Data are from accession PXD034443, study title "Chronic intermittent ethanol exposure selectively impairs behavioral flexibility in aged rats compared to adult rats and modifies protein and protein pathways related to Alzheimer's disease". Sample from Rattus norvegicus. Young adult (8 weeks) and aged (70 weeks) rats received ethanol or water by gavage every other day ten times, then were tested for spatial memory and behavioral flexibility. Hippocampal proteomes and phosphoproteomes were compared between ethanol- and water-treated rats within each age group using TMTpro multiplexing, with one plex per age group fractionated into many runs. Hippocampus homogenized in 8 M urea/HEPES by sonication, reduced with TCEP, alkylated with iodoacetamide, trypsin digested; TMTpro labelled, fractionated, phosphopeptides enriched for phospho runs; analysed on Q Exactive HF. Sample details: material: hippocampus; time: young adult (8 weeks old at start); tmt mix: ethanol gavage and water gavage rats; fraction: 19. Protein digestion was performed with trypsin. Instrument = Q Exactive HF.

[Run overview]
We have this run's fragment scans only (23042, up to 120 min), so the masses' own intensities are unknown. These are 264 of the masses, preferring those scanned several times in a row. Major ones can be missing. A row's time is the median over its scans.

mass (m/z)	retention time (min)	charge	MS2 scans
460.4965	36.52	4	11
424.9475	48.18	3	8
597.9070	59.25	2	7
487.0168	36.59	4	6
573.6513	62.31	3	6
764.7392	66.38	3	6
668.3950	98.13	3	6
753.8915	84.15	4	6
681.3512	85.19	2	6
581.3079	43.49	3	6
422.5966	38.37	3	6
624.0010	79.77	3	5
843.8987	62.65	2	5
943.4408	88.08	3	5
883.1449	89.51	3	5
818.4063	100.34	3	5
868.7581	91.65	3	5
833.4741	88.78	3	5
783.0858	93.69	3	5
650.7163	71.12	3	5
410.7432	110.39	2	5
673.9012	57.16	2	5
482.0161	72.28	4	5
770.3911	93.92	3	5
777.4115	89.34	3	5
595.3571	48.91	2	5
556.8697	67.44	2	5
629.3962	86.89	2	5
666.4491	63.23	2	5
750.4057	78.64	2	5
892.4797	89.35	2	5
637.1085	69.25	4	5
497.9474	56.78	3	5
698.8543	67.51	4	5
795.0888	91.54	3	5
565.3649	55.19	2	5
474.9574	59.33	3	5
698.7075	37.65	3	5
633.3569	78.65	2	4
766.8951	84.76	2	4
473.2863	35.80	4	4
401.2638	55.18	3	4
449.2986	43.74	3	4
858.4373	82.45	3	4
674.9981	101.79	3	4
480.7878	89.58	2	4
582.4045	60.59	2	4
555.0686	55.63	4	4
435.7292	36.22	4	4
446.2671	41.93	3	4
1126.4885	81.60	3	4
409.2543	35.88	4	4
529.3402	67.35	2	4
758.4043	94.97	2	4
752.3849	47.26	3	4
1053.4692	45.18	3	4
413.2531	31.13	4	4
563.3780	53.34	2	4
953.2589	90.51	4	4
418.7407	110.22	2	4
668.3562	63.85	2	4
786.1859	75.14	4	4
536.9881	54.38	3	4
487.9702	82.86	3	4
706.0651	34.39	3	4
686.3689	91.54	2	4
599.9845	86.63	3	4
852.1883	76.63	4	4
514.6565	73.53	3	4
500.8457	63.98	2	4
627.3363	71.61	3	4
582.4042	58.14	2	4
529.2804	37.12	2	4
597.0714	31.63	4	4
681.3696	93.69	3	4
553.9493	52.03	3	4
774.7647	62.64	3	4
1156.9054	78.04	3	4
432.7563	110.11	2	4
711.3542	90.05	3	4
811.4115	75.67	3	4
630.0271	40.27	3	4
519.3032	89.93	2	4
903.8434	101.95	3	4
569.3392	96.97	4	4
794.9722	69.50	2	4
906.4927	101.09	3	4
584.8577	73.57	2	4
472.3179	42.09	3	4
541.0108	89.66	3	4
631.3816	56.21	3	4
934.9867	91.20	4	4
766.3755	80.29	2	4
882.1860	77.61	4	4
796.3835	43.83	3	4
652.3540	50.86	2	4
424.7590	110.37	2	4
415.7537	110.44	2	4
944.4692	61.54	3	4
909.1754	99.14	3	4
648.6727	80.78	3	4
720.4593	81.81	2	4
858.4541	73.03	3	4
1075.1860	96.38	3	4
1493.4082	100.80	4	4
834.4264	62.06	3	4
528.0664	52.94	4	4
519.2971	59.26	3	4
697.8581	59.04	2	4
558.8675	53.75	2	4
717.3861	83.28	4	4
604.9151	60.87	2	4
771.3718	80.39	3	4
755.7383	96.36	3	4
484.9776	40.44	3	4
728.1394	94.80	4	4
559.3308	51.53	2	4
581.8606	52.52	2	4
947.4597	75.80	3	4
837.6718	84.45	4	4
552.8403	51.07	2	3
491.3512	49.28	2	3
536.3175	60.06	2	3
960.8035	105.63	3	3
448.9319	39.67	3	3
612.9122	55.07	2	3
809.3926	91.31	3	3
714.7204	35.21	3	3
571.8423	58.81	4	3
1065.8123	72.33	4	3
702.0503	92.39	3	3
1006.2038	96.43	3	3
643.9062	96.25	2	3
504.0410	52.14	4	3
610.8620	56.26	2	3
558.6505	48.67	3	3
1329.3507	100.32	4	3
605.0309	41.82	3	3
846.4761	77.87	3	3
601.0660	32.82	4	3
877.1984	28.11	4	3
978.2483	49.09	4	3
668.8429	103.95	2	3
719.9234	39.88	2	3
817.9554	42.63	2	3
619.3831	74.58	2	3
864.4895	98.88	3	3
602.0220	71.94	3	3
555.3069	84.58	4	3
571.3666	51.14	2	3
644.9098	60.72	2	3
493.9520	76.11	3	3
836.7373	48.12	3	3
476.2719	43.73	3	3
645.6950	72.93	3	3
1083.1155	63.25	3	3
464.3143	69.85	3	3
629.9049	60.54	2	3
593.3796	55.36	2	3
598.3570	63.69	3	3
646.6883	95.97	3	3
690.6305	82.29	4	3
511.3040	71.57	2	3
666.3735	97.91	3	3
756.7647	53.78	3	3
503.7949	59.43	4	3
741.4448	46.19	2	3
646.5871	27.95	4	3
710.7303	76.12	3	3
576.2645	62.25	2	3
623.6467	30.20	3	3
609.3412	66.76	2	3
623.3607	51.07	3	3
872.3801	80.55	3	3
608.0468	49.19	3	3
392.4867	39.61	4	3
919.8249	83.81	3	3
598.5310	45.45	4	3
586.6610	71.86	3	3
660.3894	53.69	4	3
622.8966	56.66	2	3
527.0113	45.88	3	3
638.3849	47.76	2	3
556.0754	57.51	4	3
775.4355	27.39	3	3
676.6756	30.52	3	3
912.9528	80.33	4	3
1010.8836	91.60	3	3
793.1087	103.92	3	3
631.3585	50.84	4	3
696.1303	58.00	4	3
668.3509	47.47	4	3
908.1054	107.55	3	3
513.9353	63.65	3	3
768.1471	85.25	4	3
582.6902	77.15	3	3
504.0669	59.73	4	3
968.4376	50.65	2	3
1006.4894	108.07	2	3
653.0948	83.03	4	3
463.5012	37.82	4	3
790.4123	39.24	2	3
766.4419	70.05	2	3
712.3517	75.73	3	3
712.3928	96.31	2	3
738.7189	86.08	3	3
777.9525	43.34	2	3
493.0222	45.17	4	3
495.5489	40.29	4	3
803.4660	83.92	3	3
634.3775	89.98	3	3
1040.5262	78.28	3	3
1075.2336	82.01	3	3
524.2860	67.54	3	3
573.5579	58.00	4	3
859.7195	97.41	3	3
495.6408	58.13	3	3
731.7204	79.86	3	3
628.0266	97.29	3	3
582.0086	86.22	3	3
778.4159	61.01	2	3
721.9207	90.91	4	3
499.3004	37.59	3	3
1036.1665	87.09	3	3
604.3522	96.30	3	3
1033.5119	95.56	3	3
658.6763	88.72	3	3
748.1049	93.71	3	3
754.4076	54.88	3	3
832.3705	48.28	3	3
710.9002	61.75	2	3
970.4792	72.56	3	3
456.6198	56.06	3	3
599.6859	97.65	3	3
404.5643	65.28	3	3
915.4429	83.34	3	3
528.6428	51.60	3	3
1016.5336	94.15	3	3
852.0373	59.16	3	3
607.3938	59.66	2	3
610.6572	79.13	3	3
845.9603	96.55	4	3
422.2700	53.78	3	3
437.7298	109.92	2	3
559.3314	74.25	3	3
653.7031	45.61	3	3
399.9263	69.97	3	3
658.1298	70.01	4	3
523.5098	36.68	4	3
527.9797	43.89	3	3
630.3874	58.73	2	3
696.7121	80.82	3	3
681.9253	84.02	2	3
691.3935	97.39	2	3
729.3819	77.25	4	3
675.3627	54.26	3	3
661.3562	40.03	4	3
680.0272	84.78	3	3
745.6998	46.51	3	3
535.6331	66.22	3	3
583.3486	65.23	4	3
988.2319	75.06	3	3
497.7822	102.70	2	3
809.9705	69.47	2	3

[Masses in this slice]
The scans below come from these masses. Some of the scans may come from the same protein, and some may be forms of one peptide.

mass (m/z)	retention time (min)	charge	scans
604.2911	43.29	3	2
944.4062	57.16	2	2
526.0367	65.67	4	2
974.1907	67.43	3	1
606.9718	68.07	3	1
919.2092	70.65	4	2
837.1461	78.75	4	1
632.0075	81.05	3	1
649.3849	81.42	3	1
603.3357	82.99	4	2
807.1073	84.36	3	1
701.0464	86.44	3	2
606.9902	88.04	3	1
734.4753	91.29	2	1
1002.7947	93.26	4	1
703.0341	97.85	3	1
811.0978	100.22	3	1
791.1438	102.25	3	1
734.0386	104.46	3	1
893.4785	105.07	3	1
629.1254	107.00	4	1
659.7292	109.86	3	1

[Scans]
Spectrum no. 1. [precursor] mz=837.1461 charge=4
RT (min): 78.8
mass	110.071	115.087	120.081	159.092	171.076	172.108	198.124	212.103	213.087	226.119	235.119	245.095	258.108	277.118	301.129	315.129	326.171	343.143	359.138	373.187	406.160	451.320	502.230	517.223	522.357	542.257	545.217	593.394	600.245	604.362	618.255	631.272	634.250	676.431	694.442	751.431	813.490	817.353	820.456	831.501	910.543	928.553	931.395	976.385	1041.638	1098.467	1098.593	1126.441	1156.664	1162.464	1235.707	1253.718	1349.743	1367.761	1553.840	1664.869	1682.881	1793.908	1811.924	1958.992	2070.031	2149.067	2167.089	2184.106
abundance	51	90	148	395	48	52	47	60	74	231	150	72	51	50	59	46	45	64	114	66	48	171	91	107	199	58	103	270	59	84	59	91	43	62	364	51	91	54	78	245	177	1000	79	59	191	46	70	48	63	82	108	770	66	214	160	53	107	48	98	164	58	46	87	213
Ranked matches:
- STSGPGMPM[+15.9949]NWPQFEEWNPDLPHTAAK[+304.2071]	65%
- STSGP[+15.9949]GMPMNWPQFEEWNPDLPHTAAK[+304.2071]	15%
- STSGPGMP[+15.9949]MNWPQFEEWNPDLPHTAAK[+304.2071]	10%
- STSGPGM[+15.9949]PMNWPQFEEWNPDLPHTAAK[+304.2071]	5%
Too few site-determining ions to place the modification firmly.
Fragment ions for the first candidate:
* 110.071 = H immonium
* 120.081 = F immonium
* 159.092 = W immonium
* 171.076 = b2-H2O
* 198.124 = int. PQ-CO
* 212.103 = int. NP
* 213.087 = int. PD
* 226.119 = int. PQ
* 235.119 = int. PH
* 245.095 = int. PM[+15.9949]
* 258.108 = b3-H2O
* 277.118 = int. FE
* 301.129 = int. NW
* 315.129 = b4-H2O
* 326.171 = int. PDL
* 343.143 = int. GPGM
* 359.138 = int. PM[+15.9949]N
* 373.187 = int. PQF
* 406.160 = int. FEE
* 451.320 = y1
* 502.230 = int. PQFE
* 522.357 = y2
* 545.217 = int. PM[+15.9949]NW
* 593.394 = y3
* 600.245 = b7-H2O
* 618.255 = b7
* 631.272 = int. PQFEE
* 676.431 = y4-H2O
* 694.442 = y4
* 813.490 = y5-H2O
* 817.353 = int. PQFEEW
* 831.501 = y5
* 910.543 = y6-H2O
* 928.553 = y6
* 976.385 = b10
* 1041.638 = y7
* 1098.467 = b11-CH4SO
* 1156.664 = y8
* 1162.464 = b11
* 1235.707 = y9-H2O
* 1253.718 = y9
* 1349.743 = y10-H2O
* 1367.761 = y10
* 1553.840 = y11
* 1664.869 = y12-H2O
* 1682.881 = y12
* 1793.908 = y13-H2O
* 1811.924 = y13
* 1958.992 = y14
* 2070.031 = y15-NH3
* 2167.089 = y16-NH3
* 2184.106 = y16

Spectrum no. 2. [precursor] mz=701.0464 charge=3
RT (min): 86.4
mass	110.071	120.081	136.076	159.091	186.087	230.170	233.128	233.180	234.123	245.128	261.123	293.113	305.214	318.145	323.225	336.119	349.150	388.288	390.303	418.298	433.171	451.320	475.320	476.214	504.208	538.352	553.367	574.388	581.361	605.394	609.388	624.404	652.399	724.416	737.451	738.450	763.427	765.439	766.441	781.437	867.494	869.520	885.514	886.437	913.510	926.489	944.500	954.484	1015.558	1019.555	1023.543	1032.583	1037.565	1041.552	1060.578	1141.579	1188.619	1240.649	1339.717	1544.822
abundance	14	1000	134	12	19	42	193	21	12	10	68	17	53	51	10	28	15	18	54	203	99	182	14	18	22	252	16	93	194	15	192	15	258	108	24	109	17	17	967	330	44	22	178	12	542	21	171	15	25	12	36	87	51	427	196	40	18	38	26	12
Ranked matches:
- [+304.2071]-IYANFFPYGDASK[+304.2071]	99%
Fragment ions:
* 120.081 = F immonium
* 136.076 = Y immonium
* 186.087 = int. AN
* 233.128 = int. PY-CO
* 245.128 = int. FP
* 261.123 = int. PY
* 305.214 = cleaved tag
* 318.145 = int. PYG
* 336.119 = int. YGD
* 349.150 = int. YAN
* 390.303 = a1
* 418.298 = b1
* 433.171 = int. PYGD
* 451.320 = y1
* 504.208 = int. PYGDA
* 538.352 = y2
* 553.367 = a2
* 581.361 = b2
* 609.388 = y3
* 624.404 = a3
* 652.399 = b3
* 724.416 = y4
* 738.450 = a4
* 763.427 = y5-H2O
* 766.441 = b4
* 781.437 = y5
* 885.514 = a5
* 913.510 = b5
* 926.489 = y6-H2O
* 944.500 = y6
* 1023.543 = y7-H2O
* 1032.583 = a6
* 1041.552 = y7
* 1060.578 = b6
* 1188.619 = y8

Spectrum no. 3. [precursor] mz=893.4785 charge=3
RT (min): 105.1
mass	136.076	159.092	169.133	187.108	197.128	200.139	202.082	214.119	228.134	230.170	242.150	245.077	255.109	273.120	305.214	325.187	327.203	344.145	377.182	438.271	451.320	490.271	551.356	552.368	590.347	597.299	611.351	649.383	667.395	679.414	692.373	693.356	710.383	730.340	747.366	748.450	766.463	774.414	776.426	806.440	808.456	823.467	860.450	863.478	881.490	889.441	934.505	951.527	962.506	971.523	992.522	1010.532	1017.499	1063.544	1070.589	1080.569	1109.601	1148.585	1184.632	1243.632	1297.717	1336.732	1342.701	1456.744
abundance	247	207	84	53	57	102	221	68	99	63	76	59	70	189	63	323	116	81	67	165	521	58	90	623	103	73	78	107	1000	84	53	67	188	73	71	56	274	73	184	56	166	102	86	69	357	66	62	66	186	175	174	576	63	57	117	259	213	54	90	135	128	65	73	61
Ranked matches:
- NSAPVQILQEYVNLVEDVDTK[+304.2071]	99%
Fragment ions:
* 136.076 = Y immonium
* 169.133 = int. PV-CO
* 197.128 = int. PV
* 200.139 = int. VQ-CO
* 202.082 = b2
* 214.119 = int. VN
* 228.134 = int. VQ
* 242.150 = int. QI
* 245.077 = int. ED
* 255.109 = b3-H2O
* 273.120 = b3
* 305.214 = cleaved tag
* 325.187 = int. PVQ
* 327.203 = int. VNL
* 344.145 = int. VED
* 377.182 = int. YVN
* 438.271 = int. PVQI
* 451.320 = y1
* 551.356 = int. PVQIL
* 552.368 = y2
* 597.299 = b6
* 649.383 = y3-H2O
* 667.395 = y3
* 679.414 = int. PVQILQ
* 692.373 = b7-H2O
* 693.356 = b7-NH3
* 710.383 = b7
* 748.450 = y4-H2O
* 766.463 = y4
* 806.440 = b8-NH3
* 823.467 = b8
* 863.478 = y5-H2O
* 881.490 = y5
* 934.505 = b9-NH3
* 951.527 = b9
* 992.522 = y6-H2O
* 1010.532 = y6
* 1063.544 = b10-NH3
* 1080.569 = b10
* 1109.601 = y7
* 1243.632 = b11
* 1336.732 = y9
* 1342.701 = b12
* 1456.744 = b13

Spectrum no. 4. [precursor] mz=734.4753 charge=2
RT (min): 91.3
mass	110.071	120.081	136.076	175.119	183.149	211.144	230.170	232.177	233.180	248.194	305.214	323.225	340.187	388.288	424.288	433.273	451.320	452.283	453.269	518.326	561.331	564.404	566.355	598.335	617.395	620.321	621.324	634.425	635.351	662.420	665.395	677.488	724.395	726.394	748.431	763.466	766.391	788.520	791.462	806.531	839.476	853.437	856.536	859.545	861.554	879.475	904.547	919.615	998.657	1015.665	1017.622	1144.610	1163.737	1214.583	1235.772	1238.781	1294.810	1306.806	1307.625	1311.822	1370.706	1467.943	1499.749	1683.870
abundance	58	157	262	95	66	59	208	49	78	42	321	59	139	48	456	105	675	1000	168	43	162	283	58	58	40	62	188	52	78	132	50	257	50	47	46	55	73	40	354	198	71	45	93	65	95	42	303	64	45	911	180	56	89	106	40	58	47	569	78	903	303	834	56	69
Ranked matches:
- [+304.2071]-FPLELIK[+304.2071]	70%
- [+304.2071]-FPLEIIK[+304.2071]	15%
- [+304.2071]-FPLELLK[+304.2071]	15%
Mass alone cannot separate the I and L versions.
Fragment ions for the first candidate:
* 120.081 = F immonium
* 305.214 = cleaved tag
* 340.187 = int. PLE
* 424.288 = a1
* 451.320 = y1
* 452.283 = b1
* 453.269 = int. PLEL
* 564.404 = y2
* 566.355 = int. PLELI
* 634.425 = a3
* 662.420 = b3
* 677.488 = y3
* 763.466 = a4
* 788.520 = y4-H2O
* 791.462 = b4
* 806.531 = y4
* 904.547 = b5
* 919.615 = y5
* 998.657 = y6-H2O
* 1017.622 = b6
* 1467.943 = prec

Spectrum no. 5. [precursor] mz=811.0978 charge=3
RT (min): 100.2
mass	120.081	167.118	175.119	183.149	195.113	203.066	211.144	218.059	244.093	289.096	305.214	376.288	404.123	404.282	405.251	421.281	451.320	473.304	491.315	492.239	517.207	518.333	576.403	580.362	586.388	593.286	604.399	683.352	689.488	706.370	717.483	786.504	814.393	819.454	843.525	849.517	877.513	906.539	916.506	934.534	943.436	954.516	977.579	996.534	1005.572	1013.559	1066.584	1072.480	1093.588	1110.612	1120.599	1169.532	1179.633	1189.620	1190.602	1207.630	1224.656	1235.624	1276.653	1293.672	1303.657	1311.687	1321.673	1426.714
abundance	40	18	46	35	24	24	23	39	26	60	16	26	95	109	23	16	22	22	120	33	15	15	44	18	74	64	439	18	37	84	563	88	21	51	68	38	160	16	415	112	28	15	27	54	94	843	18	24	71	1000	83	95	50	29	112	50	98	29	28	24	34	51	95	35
Ranked matches: unassigned

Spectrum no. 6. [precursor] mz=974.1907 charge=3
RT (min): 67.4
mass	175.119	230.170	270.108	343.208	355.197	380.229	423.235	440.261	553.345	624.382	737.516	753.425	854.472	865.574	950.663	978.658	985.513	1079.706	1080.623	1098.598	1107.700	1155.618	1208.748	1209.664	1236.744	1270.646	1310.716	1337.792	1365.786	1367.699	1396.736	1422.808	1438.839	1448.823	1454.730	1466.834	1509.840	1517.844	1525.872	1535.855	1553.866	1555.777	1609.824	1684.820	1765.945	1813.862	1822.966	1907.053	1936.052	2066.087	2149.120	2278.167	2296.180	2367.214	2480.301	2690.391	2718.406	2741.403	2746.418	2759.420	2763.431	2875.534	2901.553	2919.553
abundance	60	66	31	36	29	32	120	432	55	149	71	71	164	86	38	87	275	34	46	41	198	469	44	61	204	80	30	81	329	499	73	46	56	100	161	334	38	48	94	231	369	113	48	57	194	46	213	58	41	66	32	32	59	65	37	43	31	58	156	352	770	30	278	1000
Ranked matches:
- [+304.2071]-K[+304.2071]QLEEETSPDGIMTEALPPAR	99%
Fragment ions:
* 175.119 = y1
* 270.108 = int. PDG
* 343.208 = y3
* 423.235 = y4-NH3
* 440.261 = y4
* 553.345 = y5
* 624.382 = y6
* 737.516 = b1
* 753.425 = y7
* 854.472 = y8
* 865.574 = b2
* 950.663 = a3
* 978.658 = b3
* 985.513 = y9
* 1079.706 = a4
* 1098.598 = y10
* 1107.700 = b4
* 1155.618 = y11
* 1208.748 = a5
* 1236.744 = b5
* 1270.646 = y12
* 1337.792 = a6
* 1365.786 = b6
* 1367.699 = y13
* 1438.839 = a7
* 1448.823 = b7-H2O
* 1454.730 = y14
* 1466.834 = b7
* 1525.872 = a8
* 1535.855 = b8-H2O
* 1553.866 = b8
* 1555.777 = y15
* 1684.820 = y16
* 1765.945 = b10
* 1813.862 = y17
* 1822.966 = b11
* 1936.052 = b12

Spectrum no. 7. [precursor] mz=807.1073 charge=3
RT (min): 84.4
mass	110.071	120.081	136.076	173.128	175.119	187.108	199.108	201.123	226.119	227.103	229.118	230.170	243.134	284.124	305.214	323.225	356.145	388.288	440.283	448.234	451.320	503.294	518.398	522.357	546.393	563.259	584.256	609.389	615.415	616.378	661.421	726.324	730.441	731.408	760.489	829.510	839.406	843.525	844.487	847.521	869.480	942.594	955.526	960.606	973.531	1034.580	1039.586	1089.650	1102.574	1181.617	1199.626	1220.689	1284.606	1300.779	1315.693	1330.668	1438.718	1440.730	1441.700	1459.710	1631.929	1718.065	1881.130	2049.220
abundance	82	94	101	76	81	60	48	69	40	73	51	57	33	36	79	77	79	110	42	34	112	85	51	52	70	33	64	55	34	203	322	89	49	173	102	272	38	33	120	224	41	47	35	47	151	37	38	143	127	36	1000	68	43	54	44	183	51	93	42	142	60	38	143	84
Ranked matches:
- K[+304.2071]LDVSIEMPEELDISQLR	99%
Fragment ions:
* 173.128 = int. SI-CO
* 175.119 = y1
* 187.108 = int. VS
* 199.108 = int. PE-CO
* 201.123 = int. SI
* 227.103 = int. PE
* 229.118 = int. LD
* 243.134 = int. IE
* 305.214 = cleaved tag
* 356.145 = int. PEE
* 503.294 = y4
* 518.398 = a2
* 546.393 = b2
* 584.256 = int. PEELD
* 616.378 = y5
* 661.421 = b3
* 731.408 = y6
* 760.489 = b4
* 829.510 = b5-H2O
* 844.487 = y7
* 847.521 = b5
* 942.594 = b6-H2O
* 955.526 = y8-H2O
* 960.606 = b6
* 973.531 = y8
* 1089.650 = b7
* 1102.574 = y9
* 1181.617 = y10-H2O
* 1199.626 = y10
* 1220.689 = b8
* 1330.668 = y11
* 1441.700 = y12-H2O
* 1459.710 = y12

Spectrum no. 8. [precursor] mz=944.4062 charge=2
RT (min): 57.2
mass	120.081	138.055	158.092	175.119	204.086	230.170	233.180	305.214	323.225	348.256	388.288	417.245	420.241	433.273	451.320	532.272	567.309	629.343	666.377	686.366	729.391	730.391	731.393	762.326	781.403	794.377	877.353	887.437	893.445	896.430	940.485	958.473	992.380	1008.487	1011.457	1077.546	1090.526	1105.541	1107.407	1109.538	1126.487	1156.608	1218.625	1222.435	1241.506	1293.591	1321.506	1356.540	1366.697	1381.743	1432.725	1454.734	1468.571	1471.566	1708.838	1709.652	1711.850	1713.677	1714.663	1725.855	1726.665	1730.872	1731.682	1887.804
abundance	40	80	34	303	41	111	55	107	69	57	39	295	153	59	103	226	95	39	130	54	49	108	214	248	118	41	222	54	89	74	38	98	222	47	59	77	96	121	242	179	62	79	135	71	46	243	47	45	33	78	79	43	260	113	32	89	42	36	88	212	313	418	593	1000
Ranked matches:
- [+304.2071]-DFVDDDDDDDLER	99%
Fragment ions:
* 120.081 = F immonium
* 158.092 = y1-NH3
* 175.119 = y1
* 305.214 = cleaved tag
* 417.245 = y3
* 420.241 = b1
* 532.272 = y4
* 567.309 = b2
* 666.377 = b3
* 762.326 = y6
* 781.403 = b4
* 877.353 = y7
* 896.430 = b5
* 992.380 = y8
* 1011.457 = b6
* 1107.407 = y9
* 1126.487 = b7
* 1222.435 = y10
* 1241.506 = b8
* 1321.506 = y11
* 1356.540 = b9
* 1468.571 = y12
* 1471.566 = b10
* 1713.677 = b12
* 1887.804 = prec

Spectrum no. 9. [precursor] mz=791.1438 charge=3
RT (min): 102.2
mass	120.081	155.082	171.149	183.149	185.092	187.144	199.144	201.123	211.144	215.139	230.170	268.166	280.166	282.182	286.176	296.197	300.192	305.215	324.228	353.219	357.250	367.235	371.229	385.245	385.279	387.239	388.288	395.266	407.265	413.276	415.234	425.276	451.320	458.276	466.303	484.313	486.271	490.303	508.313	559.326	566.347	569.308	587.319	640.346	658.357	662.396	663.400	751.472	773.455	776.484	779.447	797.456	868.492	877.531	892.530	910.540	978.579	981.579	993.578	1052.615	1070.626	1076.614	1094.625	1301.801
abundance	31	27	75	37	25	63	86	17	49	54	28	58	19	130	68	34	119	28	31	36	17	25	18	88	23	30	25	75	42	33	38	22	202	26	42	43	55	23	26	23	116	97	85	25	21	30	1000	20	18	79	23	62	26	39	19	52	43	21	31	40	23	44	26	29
Ranked matches:
- VVTIAPGLFATPLLTTLPDK[+304.2071]	99%
Fragment ions:
* 120.081 = F immonium
* 155.082 = int. PG
* 171.149 = a2
* 183.149 = int. PL-CO
* 187.144 = int. TI-CO
* 199.144 = b2
* 201.123 = int. VT
* 211.144 = int. PL
* 215.139 = int. TI
* 268.166 = int. PGL
* 282.182 = b3-H2O
* 286.176 = int. TIA
* 300.192 = b3
* 305.215 = cleaved tag
* 324.228 = int. PLL
* 385.245 = int. VTIA
* 385.279 = a4
* 395.266 = b4-H2O
* 413.276 = b4
* 415.234 = int. PGLF
* 425.276 = int. TPLL
* 451.320 = y1
* 466.303 = b5-H2O
* 484.313 = b5
* 486.271 = int. PGLFA
* 566.347 = y2
* 587.319 = int. PGLFAT
* 663.400 = y3
* 751.472 = b8
* 776.484 = y4
* 877.531 = y5
* 978.579 = y6
* 1052.615 = b11-H2O
* 1070.626 = b11
* 1301.801 = y9

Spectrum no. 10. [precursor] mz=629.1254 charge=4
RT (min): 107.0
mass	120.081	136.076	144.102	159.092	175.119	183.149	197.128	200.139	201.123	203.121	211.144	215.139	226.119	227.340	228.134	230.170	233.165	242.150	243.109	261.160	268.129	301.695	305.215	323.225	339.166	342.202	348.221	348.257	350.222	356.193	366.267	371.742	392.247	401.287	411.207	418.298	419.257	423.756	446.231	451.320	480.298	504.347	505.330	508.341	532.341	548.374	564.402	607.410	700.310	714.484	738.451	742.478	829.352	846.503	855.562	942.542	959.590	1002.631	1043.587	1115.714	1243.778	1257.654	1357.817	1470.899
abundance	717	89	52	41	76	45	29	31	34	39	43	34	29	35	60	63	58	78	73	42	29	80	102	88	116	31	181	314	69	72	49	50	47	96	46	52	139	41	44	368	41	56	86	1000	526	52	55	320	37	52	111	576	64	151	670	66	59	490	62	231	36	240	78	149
Ranked matches:
- [+304.2071]-NIPLLFLQNITGFMVGK[+304.2071]	99%
Fragment ions:
* 120.081 = F immonium
* 183.149 = int. IP-CO
* 197.128 = int. IT-H2O
* 200.139 = int. NI-CO
* 211.144 = int. IP
* 215.139 = int. IT
* 228.134 = int. NI
* 233.165 = int. LF-CO
* 242.150 = int. LQ
* 243.109 = int. QN
* 261.160 = int. LF
* 305.215 = cleaved tag
* 356.193 = int. LQN
* 419.257 = b1
* 451.320 = y1
* 504.347 = a2
* 508.341 = y2
* 532.341 = b2
* 607.410 = y3
* 714.484 = a4
* 738.451 = y4
* 742.478 = b4
* 855.562 = b5
* 942.542 = y6
* 1002.631 = b6
* 1043.587 = y7
* 1115.714 = b7
* 1243.778 = b8
* 1357.817 = b9
* 1470.899 = b10

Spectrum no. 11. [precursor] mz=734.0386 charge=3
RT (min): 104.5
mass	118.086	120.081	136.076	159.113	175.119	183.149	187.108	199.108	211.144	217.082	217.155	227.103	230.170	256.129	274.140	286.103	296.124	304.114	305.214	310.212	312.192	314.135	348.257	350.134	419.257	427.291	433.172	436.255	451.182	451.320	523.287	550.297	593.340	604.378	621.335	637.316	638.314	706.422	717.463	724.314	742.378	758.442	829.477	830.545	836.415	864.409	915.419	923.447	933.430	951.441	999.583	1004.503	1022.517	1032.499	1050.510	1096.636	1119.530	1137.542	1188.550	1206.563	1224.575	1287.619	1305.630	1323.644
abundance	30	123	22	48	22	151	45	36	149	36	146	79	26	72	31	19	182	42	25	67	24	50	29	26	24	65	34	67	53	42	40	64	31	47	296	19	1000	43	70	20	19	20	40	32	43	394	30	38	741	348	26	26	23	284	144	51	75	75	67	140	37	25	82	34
Ranked matches:
- [+304.2071]-MSDPESVSSVFSDTPIVV	99%
Fragment ions:
* 118.086 = y1
* 120.081 = F immonium
* 159.113 = int. SV-CO
* 183.149 = int. PI-CO
* 187.108 = int. SV
* 199.108 = int. TP
* 211.144 = int. PI
* 217.082 = int. ES
* 217.155 = y2
* 227.103 = int. PE
* 256.129 = int. SVS-H2O
* 274.140 = int. SVS
* 286.103 = int. SDT-H2O
* 296.124 = int. PES-H2O
* 304.114 = int. SDT
* 305.214 = cleaved tag
* 310.212 = int. PIV
* 312.192 = int. TPI
* 314.135 = int. PES
* 350.134 = int. FSD
* 427.291 = y4
* 436.255 = b1
* 451.182 = int. FSDT
* 523.287 = b2
* 638.314 = b3
* 836.415 = a5
* 864.409 = b5
* 923.447 = a6
* 933.430 = b6-H2O
* 951.441 = b6
* 1022.517 = a7
* 1032.499 = b7-H2O
* 1050.510 = b7
* 1119.530 = b8-H2O
* 1137.542 = b8
* 1206.563 = b9-H2O
* 1224.575 = b9
* 1305.630 = b10-H2O
* 1323.644 = b10

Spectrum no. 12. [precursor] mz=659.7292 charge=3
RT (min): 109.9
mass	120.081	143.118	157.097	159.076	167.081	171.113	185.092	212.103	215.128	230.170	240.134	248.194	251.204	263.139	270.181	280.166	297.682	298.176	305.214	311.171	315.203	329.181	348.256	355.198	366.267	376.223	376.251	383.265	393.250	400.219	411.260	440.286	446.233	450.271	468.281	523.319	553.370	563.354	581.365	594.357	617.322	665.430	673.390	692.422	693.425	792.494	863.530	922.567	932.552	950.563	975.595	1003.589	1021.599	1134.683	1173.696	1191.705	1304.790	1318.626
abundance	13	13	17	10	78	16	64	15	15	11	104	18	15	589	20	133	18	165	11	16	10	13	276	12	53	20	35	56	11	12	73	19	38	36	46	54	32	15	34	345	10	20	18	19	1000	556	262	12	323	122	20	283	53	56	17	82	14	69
Ranked matches:
- [+304.2071]-AFAVVASALGIPSLLPF	99%
Fragment ions:
* 120.081 = F immonium
* 143.118 = int. AV-CO
* 157.097 = int. PS-CO
* 159.076 = int. AS
* 167.081 = int. PS-H2O
* 171.113 = int. AV
* 185.092 = int. PS
* 263.139 = y2
* 270.181 = int. AVV
* 280.166 = int. IPS-H2O
* 298.176 = int. IPS
* 305.214 = cleaved tag
* 329.181 = int. VASA
* 348.256 = a1
* 355.198 = int. GIPS
* 376.223 = y3
* 376.251 = b1
* 411.260 = int. IPSL
* 523.319 = b2
* 594.357 = b3
* 665.430 = a4
* 673.390 = y6
* 693.425 = b4
* 792.494 = b5
* 863.530 = b6
* 922.567 = a7
* 932.552 = b7-H2O
* 950.563 = b7
* 1003.589 = b8-H2O
* 1021.599 = b8
* 1134.683 = b9
* 1173.696 = b10-H2O
* 1191.705 = b10
* 1304.790 = b11

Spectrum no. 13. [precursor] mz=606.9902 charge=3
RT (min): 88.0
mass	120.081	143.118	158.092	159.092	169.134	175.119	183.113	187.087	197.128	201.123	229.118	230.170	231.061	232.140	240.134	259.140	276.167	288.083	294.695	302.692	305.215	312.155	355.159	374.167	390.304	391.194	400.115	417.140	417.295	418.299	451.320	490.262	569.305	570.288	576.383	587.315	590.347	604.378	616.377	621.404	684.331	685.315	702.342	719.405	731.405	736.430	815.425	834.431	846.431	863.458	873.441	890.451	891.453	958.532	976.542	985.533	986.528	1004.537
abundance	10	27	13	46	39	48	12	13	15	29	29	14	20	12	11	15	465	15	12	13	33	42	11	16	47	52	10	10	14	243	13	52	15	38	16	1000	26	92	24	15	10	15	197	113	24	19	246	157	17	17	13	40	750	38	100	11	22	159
Ranked matches:
- [+304.2071]-LWDDGIIDPVDTR	99%
Fragment ions:
* 158.092 = y1-NH3
* 159.092 = W immonium
* 169.134 = int. PV-CO
* 175.119 = y1
* 197.128 = int. PV
* 201.123 = int. ID-CO
* 229.118 = int. ID
* 231.061 = int. DD
* 259.140 = y2-NH3
* 276.167 = y2
* 288.083 = int. DDG
* 305.215 = cleaved tag
* 312.155 = int. DPV
* 374.167 = y3-NH3
* 390.304 = a1
* 391.194 = y3
* 417.140 = int. WDD
* 418.299 = b1
* 490.262 = y4
* 569.305 = y5-H2O
* 570.288 = y5-NH3
* 576.383 = a2
* 587.315 = y5
* 604.378 = b2
* 684.331 = y6-H2O
* 685.315 = y6-NH3
* 702.342 = y6
* 719.405 = b3
* 815.425 = y7
* 834.431 = b4
* 863.458 = a5
* 873.441 = b5-H2O
* 891.453 = b5
* 976.542 = a6
* 985.533 = y9
* 986.528 = b6-H2O
* 1004.537 = b6

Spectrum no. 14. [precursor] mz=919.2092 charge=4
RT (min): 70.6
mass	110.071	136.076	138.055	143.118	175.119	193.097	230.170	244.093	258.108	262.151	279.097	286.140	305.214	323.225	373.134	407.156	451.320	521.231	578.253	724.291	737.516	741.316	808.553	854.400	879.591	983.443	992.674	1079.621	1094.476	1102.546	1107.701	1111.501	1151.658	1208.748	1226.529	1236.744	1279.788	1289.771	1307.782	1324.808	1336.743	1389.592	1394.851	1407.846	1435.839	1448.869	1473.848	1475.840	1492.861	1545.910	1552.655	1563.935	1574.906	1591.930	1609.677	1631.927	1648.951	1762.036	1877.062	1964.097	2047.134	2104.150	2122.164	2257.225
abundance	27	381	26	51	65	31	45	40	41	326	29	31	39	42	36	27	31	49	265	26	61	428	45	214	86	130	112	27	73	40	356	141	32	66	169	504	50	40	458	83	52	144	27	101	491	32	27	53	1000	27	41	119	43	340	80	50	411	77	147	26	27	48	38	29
Ranked matches:
- [+304.2071]-K[+304.2071]AALDEAQGVGLDSTGYYDQEIYGGSDSR	99%
Fragment ions:
* 136.076 = Y immonium
* 175.119 = y1
* 244.093 = int. DQ
* 258.108 = int. QE
* 262.151 = y2
* 279.097 = int. YD
* 286.140 = int. GLD
* 305.214 = cleaved tag
* 373.134 = int. DQE
* 407.156 = int. YDQ
* 521.231 = y5
* 578.253 = y6
* 724.291 = y7-NH3
* 737.516 = b1
* 741.316 = y7
* 808.553 = b2
* 854.400 = y8
* 879.591 = b3
* 983.443 = y9
* 992.674 = b4
* 1094.476 = y10-NH3
* 1107.701 = b5
* 1111.501 = y10
* 1208.748 = a6
* 1226.529 = y11
* 1236.744 = b6
* 1279.788 = a7
* 1289.771 = b7-H2O
* 1307.782 = b7
* 1389.592 = y12
* 1407.846 = a8
* 1435.839 = b8
* 1475.840 = b9-NH3
* 1492.861 = b9
* 1552.655 = y13
* 1563.935 = a10
* 1574.906 = b10-NH3
* 1591.930 = b10
* 1609.677 = y14
* 1631.927 = b11-NH3
* 1648.951 = b11
* 1762.036 = b12
* 1877.062 = b13
* 1964.097 = b14
* 2047.134 = b15-H2O
* 2104.150 = b16-H2O
* 2122.164 = b16

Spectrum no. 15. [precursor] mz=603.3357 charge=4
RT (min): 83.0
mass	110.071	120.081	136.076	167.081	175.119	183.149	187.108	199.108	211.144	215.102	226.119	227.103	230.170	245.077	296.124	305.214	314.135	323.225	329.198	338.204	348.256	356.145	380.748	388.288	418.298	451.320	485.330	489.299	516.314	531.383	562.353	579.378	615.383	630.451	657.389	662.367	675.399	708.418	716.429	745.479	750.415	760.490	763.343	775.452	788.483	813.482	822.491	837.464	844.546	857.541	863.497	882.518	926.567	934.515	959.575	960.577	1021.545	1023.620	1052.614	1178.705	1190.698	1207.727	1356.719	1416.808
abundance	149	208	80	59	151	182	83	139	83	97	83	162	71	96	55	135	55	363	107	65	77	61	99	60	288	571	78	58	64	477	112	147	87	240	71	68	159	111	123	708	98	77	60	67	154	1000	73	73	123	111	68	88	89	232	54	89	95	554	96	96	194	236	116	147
Ranked matches:
- [+304.2071]-LLVDVDESTLSPEEQK[+304.2071]	99%
Fragment ions:
* 296.124 = int. SPE-H2O
* 305.214 = cleaved tag
* 314.135 = int. SPE
* 356.145 = int. PEE
* 418.298 = b1
* 451.320 = y1
* 531.383 = b2
* 562.353 = y2-NH3
* 579.378 = y2
* 630.451 = b3
* 708.418 = y3
* 745.479 = b4
* 837.464 = y4
* 844.546 = b5
* 934.515 = y5
* 959.575 = b6
* 1021.545 = y6

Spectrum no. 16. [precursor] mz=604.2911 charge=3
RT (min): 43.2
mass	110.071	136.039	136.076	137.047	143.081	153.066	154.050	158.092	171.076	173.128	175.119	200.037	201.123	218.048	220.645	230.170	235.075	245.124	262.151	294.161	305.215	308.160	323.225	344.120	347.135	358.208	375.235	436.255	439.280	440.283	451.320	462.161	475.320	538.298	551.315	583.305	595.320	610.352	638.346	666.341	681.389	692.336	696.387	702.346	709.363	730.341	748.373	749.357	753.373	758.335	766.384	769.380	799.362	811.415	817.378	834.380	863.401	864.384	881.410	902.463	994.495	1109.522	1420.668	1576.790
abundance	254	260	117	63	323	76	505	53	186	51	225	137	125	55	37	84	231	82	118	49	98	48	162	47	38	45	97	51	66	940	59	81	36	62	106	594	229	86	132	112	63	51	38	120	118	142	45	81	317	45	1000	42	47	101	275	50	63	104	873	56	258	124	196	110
Ranked matches:
- [+304.2071]-SM[+15.9949]YDLDGNGYISR	99%
Fragment ions:
* 136.076 = Y immonium
* 158.092 = y1-NH3
* 173.128 = int. IS-CO
* 175.119 = y1
* 201.123 = int. IS
* 245.124 = y2-NH3
* 262.151 = y2
* 305.215 = cleaved tag
* 344.120 = int. DGNG
* 358.208 = y3-NH3
* 375.235 = y3
* 538.298 = y4
* 595.320 = y5
* 638.346 = b3-CH4SO
* 692.336 = y6-NH3
* 702.346 = b3
* 709.363 = y6
* 748.373 = y7-H2O
* 749.357 = y7-NH3
* 753.373 = b4-CH4SO
* 766.384 = y7
* 799.362 = b4-H2O
* 817.378 = b4
* 863.401 = y8-H2O
* 864.384 = y8-NH3
* 881.410 = y8
* 994.495 = y9
* 1109.522 = y10

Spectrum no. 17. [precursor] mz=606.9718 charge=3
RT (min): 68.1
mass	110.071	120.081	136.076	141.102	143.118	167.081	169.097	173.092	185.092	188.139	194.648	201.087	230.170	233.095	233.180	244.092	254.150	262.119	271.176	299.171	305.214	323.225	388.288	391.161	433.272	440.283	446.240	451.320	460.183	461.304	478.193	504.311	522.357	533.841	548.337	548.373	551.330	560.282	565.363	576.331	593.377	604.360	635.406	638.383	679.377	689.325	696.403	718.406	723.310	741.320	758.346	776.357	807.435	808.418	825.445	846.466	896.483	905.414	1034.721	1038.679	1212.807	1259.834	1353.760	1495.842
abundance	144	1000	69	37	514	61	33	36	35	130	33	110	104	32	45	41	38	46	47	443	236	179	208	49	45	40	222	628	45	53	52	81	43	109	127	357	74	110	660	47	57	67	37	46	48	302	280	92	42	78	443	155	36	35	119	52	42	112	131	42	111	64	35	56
Ranked matches: no peptide assigned

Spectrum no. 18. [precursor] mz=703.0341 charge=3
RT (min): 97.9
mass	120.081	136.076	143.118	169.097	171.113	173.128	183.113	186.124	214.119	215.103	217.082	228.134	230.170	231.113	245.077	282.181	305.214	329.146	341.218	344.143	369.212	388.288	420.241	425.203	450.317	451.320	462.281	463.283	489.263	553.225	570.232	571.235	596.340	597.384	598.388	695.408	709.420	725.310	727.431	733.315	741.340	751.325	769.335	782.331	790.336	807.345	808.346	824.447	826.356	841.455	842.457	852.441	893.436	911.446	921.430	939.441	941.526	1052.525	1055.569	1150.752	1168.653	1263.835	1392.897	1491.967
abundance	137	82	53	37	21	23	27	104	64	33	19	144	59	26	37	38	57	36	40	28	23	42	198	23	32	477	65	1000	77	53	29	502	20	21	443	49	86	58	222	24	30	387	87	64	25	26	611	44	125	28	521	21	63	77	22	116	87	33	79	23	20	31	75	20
Ranked matches:
- [+304.2071]-DC[+47.9847]PTGILNVDEFK[+304.2071]	90%
Fragment ions:
* 120.081 = F immonium
* 143.118 = int. GI-CO
* 171.113 = int. GI
* 186.124 = int. NV-CO
* 214.119 = int. NV
* 215.103 = int. VD
* 217.082 = int. DE-CO
* 228.134 = int. LN
* 245.077 = int. DE
* 305.214 = cleaved tag
* 329.146 = int. NVD
* 341.218 = int. ILN
* 344.143 = int. VDE
* 369.212 = int. PTGI
* 420.241 = b1
* 451.320 = y1
* 553.225 = b2-H2O
* 571.235 = b2
* 596.340 = int. PTGILN
* 598.388 = y2
* 709.420 = y3-H2O
* 727.431 = y3
* 741.340 = a4
* 751.325 = b4-H2O
* 769.335 = b4
* 808.346 = b5-H2O
* 824.447 = y4-H2O
* 826.356 = b5
* 842.457 = y4
* 911.446 = a6
* 921.430 = b6-H2O
* 939.441 = b6
* 941.526 = y5
* 1052.525 = b7
* 1055.569 = y6
* 1168.653 = y7

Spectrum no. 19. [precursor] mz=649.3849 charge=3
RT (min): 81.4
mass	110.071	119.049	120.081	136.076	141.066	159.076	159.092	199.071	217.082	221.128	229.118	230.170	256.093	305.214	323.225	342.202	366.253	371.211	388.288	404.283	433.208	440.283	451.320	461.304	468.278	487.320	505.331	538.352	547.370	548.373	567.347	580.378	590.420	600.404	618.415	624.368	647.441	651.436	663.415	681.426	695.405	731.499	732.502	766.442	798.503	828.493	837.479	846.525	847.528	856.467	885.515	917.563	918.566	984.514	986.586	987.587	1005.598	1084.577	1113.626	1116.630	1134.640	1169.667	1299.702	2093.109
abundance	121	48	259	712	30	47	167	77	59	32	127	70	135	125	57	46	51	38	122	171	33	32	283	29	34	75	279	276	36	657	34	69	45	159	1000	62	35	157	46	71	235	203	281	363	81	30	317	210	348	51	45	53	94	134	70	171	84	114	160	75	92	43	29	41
Ranked matches:
- K[+304.2071]FTFGLDWVPK[+304.2071]	95%
Fragment ions:
* 120.081 = F immonium
* 159.092 = W immonium
* 305.214 = cleaved tag
* 433.208 = int. FGLD
* 451.320 = y1
* 548.373 = y2
* 580.378 = b2
* 647.441 = y3
* 663.415 = b3-H2O
* 681.426 = b3
* 828.493 = b4
* 885.515 = b5
* 1113.626 = b7
* 1299.702 = b8

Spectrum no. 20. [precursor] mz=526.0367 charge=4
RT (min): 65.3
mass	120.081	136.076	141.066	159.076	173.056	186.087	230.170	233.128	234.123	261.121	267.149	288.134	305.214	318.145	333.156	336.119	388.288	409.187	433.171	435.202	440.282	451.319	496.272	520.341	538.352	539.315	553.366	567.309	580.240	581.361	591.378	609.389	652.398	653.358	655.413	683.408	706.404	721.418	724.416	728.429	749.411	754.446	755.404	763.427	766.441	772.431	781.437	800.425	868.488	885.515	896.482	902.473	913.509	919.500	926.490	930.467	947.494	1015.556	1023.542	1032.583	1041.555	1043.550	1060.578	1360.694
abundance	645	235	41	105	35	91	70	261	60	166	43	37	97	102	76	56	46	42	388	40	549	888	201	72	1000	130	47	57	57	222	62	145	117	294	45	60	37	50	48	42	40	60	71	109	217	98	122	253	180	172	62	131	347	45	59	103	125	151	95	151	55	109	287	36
The same neutral mass as scan 2, at another charge, but 21 min earlier. Shared peaks include scan 2's b5, b6, y1, y2, y3, y4, y5 and y7.
Ranked matches:
- [+304.2071]-IYANFFPYGDASK[+304.2071]	99%
Fragment ions:
* 120.081 = F immonium
* 136.076 = Y immonium
* 141.066 = int. AS-H2O
* 159.076 = int. AS
* 173.056 = int. GD
* 186.087 = int. AN
* 233.128 = int. PY-CO
* 261.121 = int. PY
* 305.214 = cleaved tag
* 318.145 = int. PYG
* 333.156 = int. ANF
* 336.119 = int. YGD
* 409.187 = int. NFF
* 433.171 = int. PYGD
* 451.319 = y1
* 520.341 = y2-H2O
* 538.352 = y2
* 553.366 = a2
* 581.361 = b2
* 591.378 = y3-H2O
* 609.389 = y3
* 652.398 = b3
* 706.404 = y4-H2O
* 724.416 = y4
* 749.411 = b4-NH3
* 763.427 = y5-H2O
* 766.441 = b4
* 781.437 = y5
* 885.515 = a5
* 896.482 = b5-NH3
* 913.509 = b5
* 926.490 = y6-H2O
* 1023.542 = y7-H2O
* 1032.583 = a6
* 1041.555 = y7
* 1043.550 = b6-NH3
* 1060.578 = b6
* 1360.694 = b9-NH3

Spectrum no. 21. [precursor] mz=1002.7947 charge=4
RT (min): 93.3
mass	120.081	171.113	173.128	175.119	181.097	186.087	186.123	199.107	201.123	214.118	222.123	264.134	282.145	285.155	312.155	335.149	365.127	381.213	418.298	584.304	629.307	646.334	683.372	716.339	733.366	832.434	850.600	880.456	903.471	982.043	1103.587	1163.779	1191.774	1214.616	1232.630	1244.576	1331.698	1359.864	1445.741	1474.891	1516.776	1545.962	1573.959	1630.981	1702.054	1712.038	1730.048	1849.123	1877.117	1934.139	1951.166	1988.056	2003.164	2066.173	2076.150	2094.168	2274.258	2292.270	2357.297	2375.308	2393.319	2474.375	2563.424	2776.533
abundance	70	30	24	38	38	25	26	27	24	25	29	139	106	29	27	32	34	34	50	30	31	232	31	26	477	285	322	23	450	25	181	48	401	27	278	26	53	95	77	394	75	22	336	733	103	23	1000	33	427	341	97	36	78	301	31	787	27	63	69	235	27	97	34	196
Ranked matches:
- [+304.2071]-LK[+304.2071]PPFPADVGVFGC[+57.0215]PTTVANVETVAVSPTIC[+57.0215]R	99%
Fragment ions:
* 120.081 = F immonium
* 171.113 = int. VA
* 173.128 = int. TV-CO
* 175.119 = y1
* 181.097 = int. PT-H2O
* 186.087 = int. AN
* 186.123 = int. NV-CO
* 199.107 = int. PT
* 201.123 = int. TV
* 214.118 = int. NV
* 285.155 = int. VAN
* 335.149 = y2
* 365.127 = int. FGC[+57.0215]
* 418.298 = b1
* 584.304 = int. PTTVAN
* 629.307 = y5-NH3
* 646.334 = y5
* 716.339 = y6-NH3
* 733.366 = y6
* 832.434 = y7
* 850.600 = b2
* 903.471 = y8
* 1103.587 = y10
* 1163.779 = a5
* 1191.774 = b5
* 1214.616 = y11-H2O
* 1232.630 = y11
* 1331.698 = y12
* 1359.864 = b7
* 1445.741 = y13
* 1474.891 = b8
* 1516.776 = y14
* 1545.962 = a9
* 1573.959 = b9
* 1630.981 = b10
* 1702.054 = a11
* 1712.038 = b11-H2O
* 1730.048 = b11
* 1849.123 = a12
* 1877.117 = b12
* 1934.139 = b13
* 2066.173 = a14
* 2076.150 = b14-H2O
* 2094.168 = b14
* 2274.258 = b16-H2O
* 2292.270 = b16
* 2375.308 = b17-H2O
* 2393.319 = b17
* 2474.375 = b18-H2O
* 2563.424 = b19
* 2776.533 = b21

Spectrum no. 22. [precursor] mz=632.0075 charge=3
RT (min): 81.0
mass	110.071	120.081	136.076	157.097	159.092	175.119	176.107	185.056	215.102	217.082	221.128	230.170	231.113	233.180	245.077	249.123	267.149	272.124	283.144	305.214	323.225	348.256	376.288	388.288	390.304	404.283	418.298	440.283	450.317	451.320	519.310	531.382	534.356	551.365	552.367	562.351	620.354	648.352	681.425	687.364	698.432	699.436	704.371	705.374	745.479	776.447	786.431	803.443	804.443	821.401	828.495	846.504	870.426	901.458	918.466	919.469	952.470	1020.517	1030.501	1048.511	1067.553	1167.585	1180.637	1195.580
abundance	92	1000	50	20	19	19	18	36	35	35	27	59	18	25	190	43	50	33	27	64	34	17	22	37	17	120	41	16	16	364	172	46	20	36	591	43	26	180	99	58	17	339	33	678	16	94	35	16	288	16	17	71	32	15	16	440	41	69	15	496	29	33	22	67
Ranked matches:
- [+304.2071]-VDEGVDEFFTK[+304.2071]	99%
Fragment ions:
* 120.081 = F immonium
* 157.097 = int. GV
* 215.102 = int. VD
* 217.082 = int. DE-CO
* 221.128 = int. FT-CO
* 231.113 = int. FT-H2O
* 245.077 = int. DE
* 249.123 = int. FT
* 272.124 = int. GVD
* 305.214 = cleaved tag
* 376.288 = a1
* 404.283 = b1
* 451.320 = y1
* 519.310 = b2
* 534.356 = y2-H2O
* 552.367 = y2
* 620.354 = a3
* 648.352 = b3
* 681.425 = y3-H2O
* 687.364 = b4-H2O
* 699.436 = y3
* 705.374 = b4
* 776.447 = a5
* 786.431 = b5-H2O
* 804.443 = b5
* 828.495 = y4-H2O
* 846.504 = y4
* 901.458 = b6-H2O
* 919.469 = b6
* 1020.517 = a7
* 1030.501 = b7-H2O
* 1048.511 = b7
* 1167.585 = a8
* 1195.580 = b8

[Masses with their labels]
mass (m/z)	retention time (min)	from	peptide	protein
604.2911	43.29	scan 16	[+304.2071]-SM[+15.9949]YDLDGNGYISR	Hpca (or a close relative)
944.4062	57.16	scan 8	[+304.2071]-DFVDDDDDDDLER	Vipas39
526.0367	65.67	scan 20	[+304.2071]-IYANFFPYGDASK[+304.2071]	Hpca (or a close relative)
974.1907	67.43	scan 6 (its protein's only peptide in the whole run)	[+304.2071]-K[+304.2071]QLEEETSPDGIMTEALPPAR	Ndufb9 (rests on one peptide)
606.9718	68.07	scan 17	no label	-
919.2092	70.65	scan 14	[+304.2071]-K[+304.2071]AALDEAQGVGLDSTGYYDQEIYGGSDSR	Sf3b1
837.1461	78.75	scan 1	STSGPGMPM[+15.9949]NWPQFEEWNPDLPHTAAK[+304.2071] (site uncertain)	Pacsin1
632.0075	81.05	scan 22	[+304.2071]-VDEGVDEFFTK[+304.2071]	Carmil1
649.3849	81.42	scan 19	K[+304.2071]FTFGLDWVPK[+304.2071]	Usp5
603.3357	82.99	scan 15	[+304.2071]-LLVDVDESTLSPEEQK[+304.2071]	Sf3b1
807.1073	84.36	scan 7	K[+304.2071]LDVSIEMPEELDISQLR	Usp5
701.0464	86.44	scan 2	[+304.2071]-IYANFFPYGDASK[+304.2071]	Hpca (or a close relative)
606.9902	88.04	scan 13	[+304.2071]-LWDDGIIDPVDTR	Mccc2
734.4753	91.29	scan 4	[+304.2071]-FPLELIK[+304.2071] (I or L uncertain)	Amigo1
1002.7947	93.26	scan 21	[+304.2071]-LK[+304.2071]PPFPADVGVFGC[+57.0215]PTTVANVETVAVSPTIC[+57.0215]R	Ndufv1
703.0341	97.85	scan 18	[+304.2071]-DC[+47.9847]PTGILNVDEFK[+304.2071]	Hpca
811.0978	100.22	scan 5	no label	-
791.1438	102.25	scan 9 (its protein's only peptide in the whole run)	VVTIAPGLFATPLLTTLPDK[+304.2071]	Hsd17b10 (rests on one peptide)
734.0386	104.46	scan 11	[+304.2071]-MSDPESVSSVFSDTPIVV	Amigo1
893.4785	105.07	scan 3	NSAPVQILQEYVNLVEDVDTK[+304.2071]	Vipas39
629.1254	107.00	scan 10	[+304.2071]-NIPLLFLQNITGFMVGK[+304.2071]	Mccc2
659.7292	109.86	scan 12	[+304.2071]-AFAVVASALGIPSLLPF	Sf3b1

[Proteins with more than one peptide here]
- Scans 2, 16, 18 and 20: 3 peptides of Neuron-specific calcium-binding protein hippocalcin (Hpca, P84076). These scans cover residues 37-49, 51-63 and 106-118 of its 193 residues. 2 of the peptides could also come from a close relative.
- Scans 3 and 8: 2 peptides of Spermatogenesis-defective protein 39 homolog (Vipas39, Q5PQN6). These scans cover residues 44-56 and 384-404 of its 460 residues.
- Scans 4 and 11: 2 peptides of Amphoterin-induced protein 1 (Amigo1, Q80ZD7). These scans cover residues 173-179 and 476-493 of its 493 residues.
- Scans 7 and 19: 2 peptides of Ubiquitin carboxyl-terminal hydrolase (Usp5, A6ILL7). These scans cover residues 575-603 of its 858 residues.
- Scans 10 and 13: 2 peptides of Methylcrotonoyl-CoA carboxylase beta chain, mitochondrial (Mccc2, Q5XIT9). These scans cover residues 395-411 and 526-538 of its 563 residues.
- Scans 12, 14 and 15: 3 peptides of Splicing factor 3B subunit 1 (Sf3b1, G3V7T6). These scans cover residues 22-50, 478-493 and 631-647 of its 1304 residues.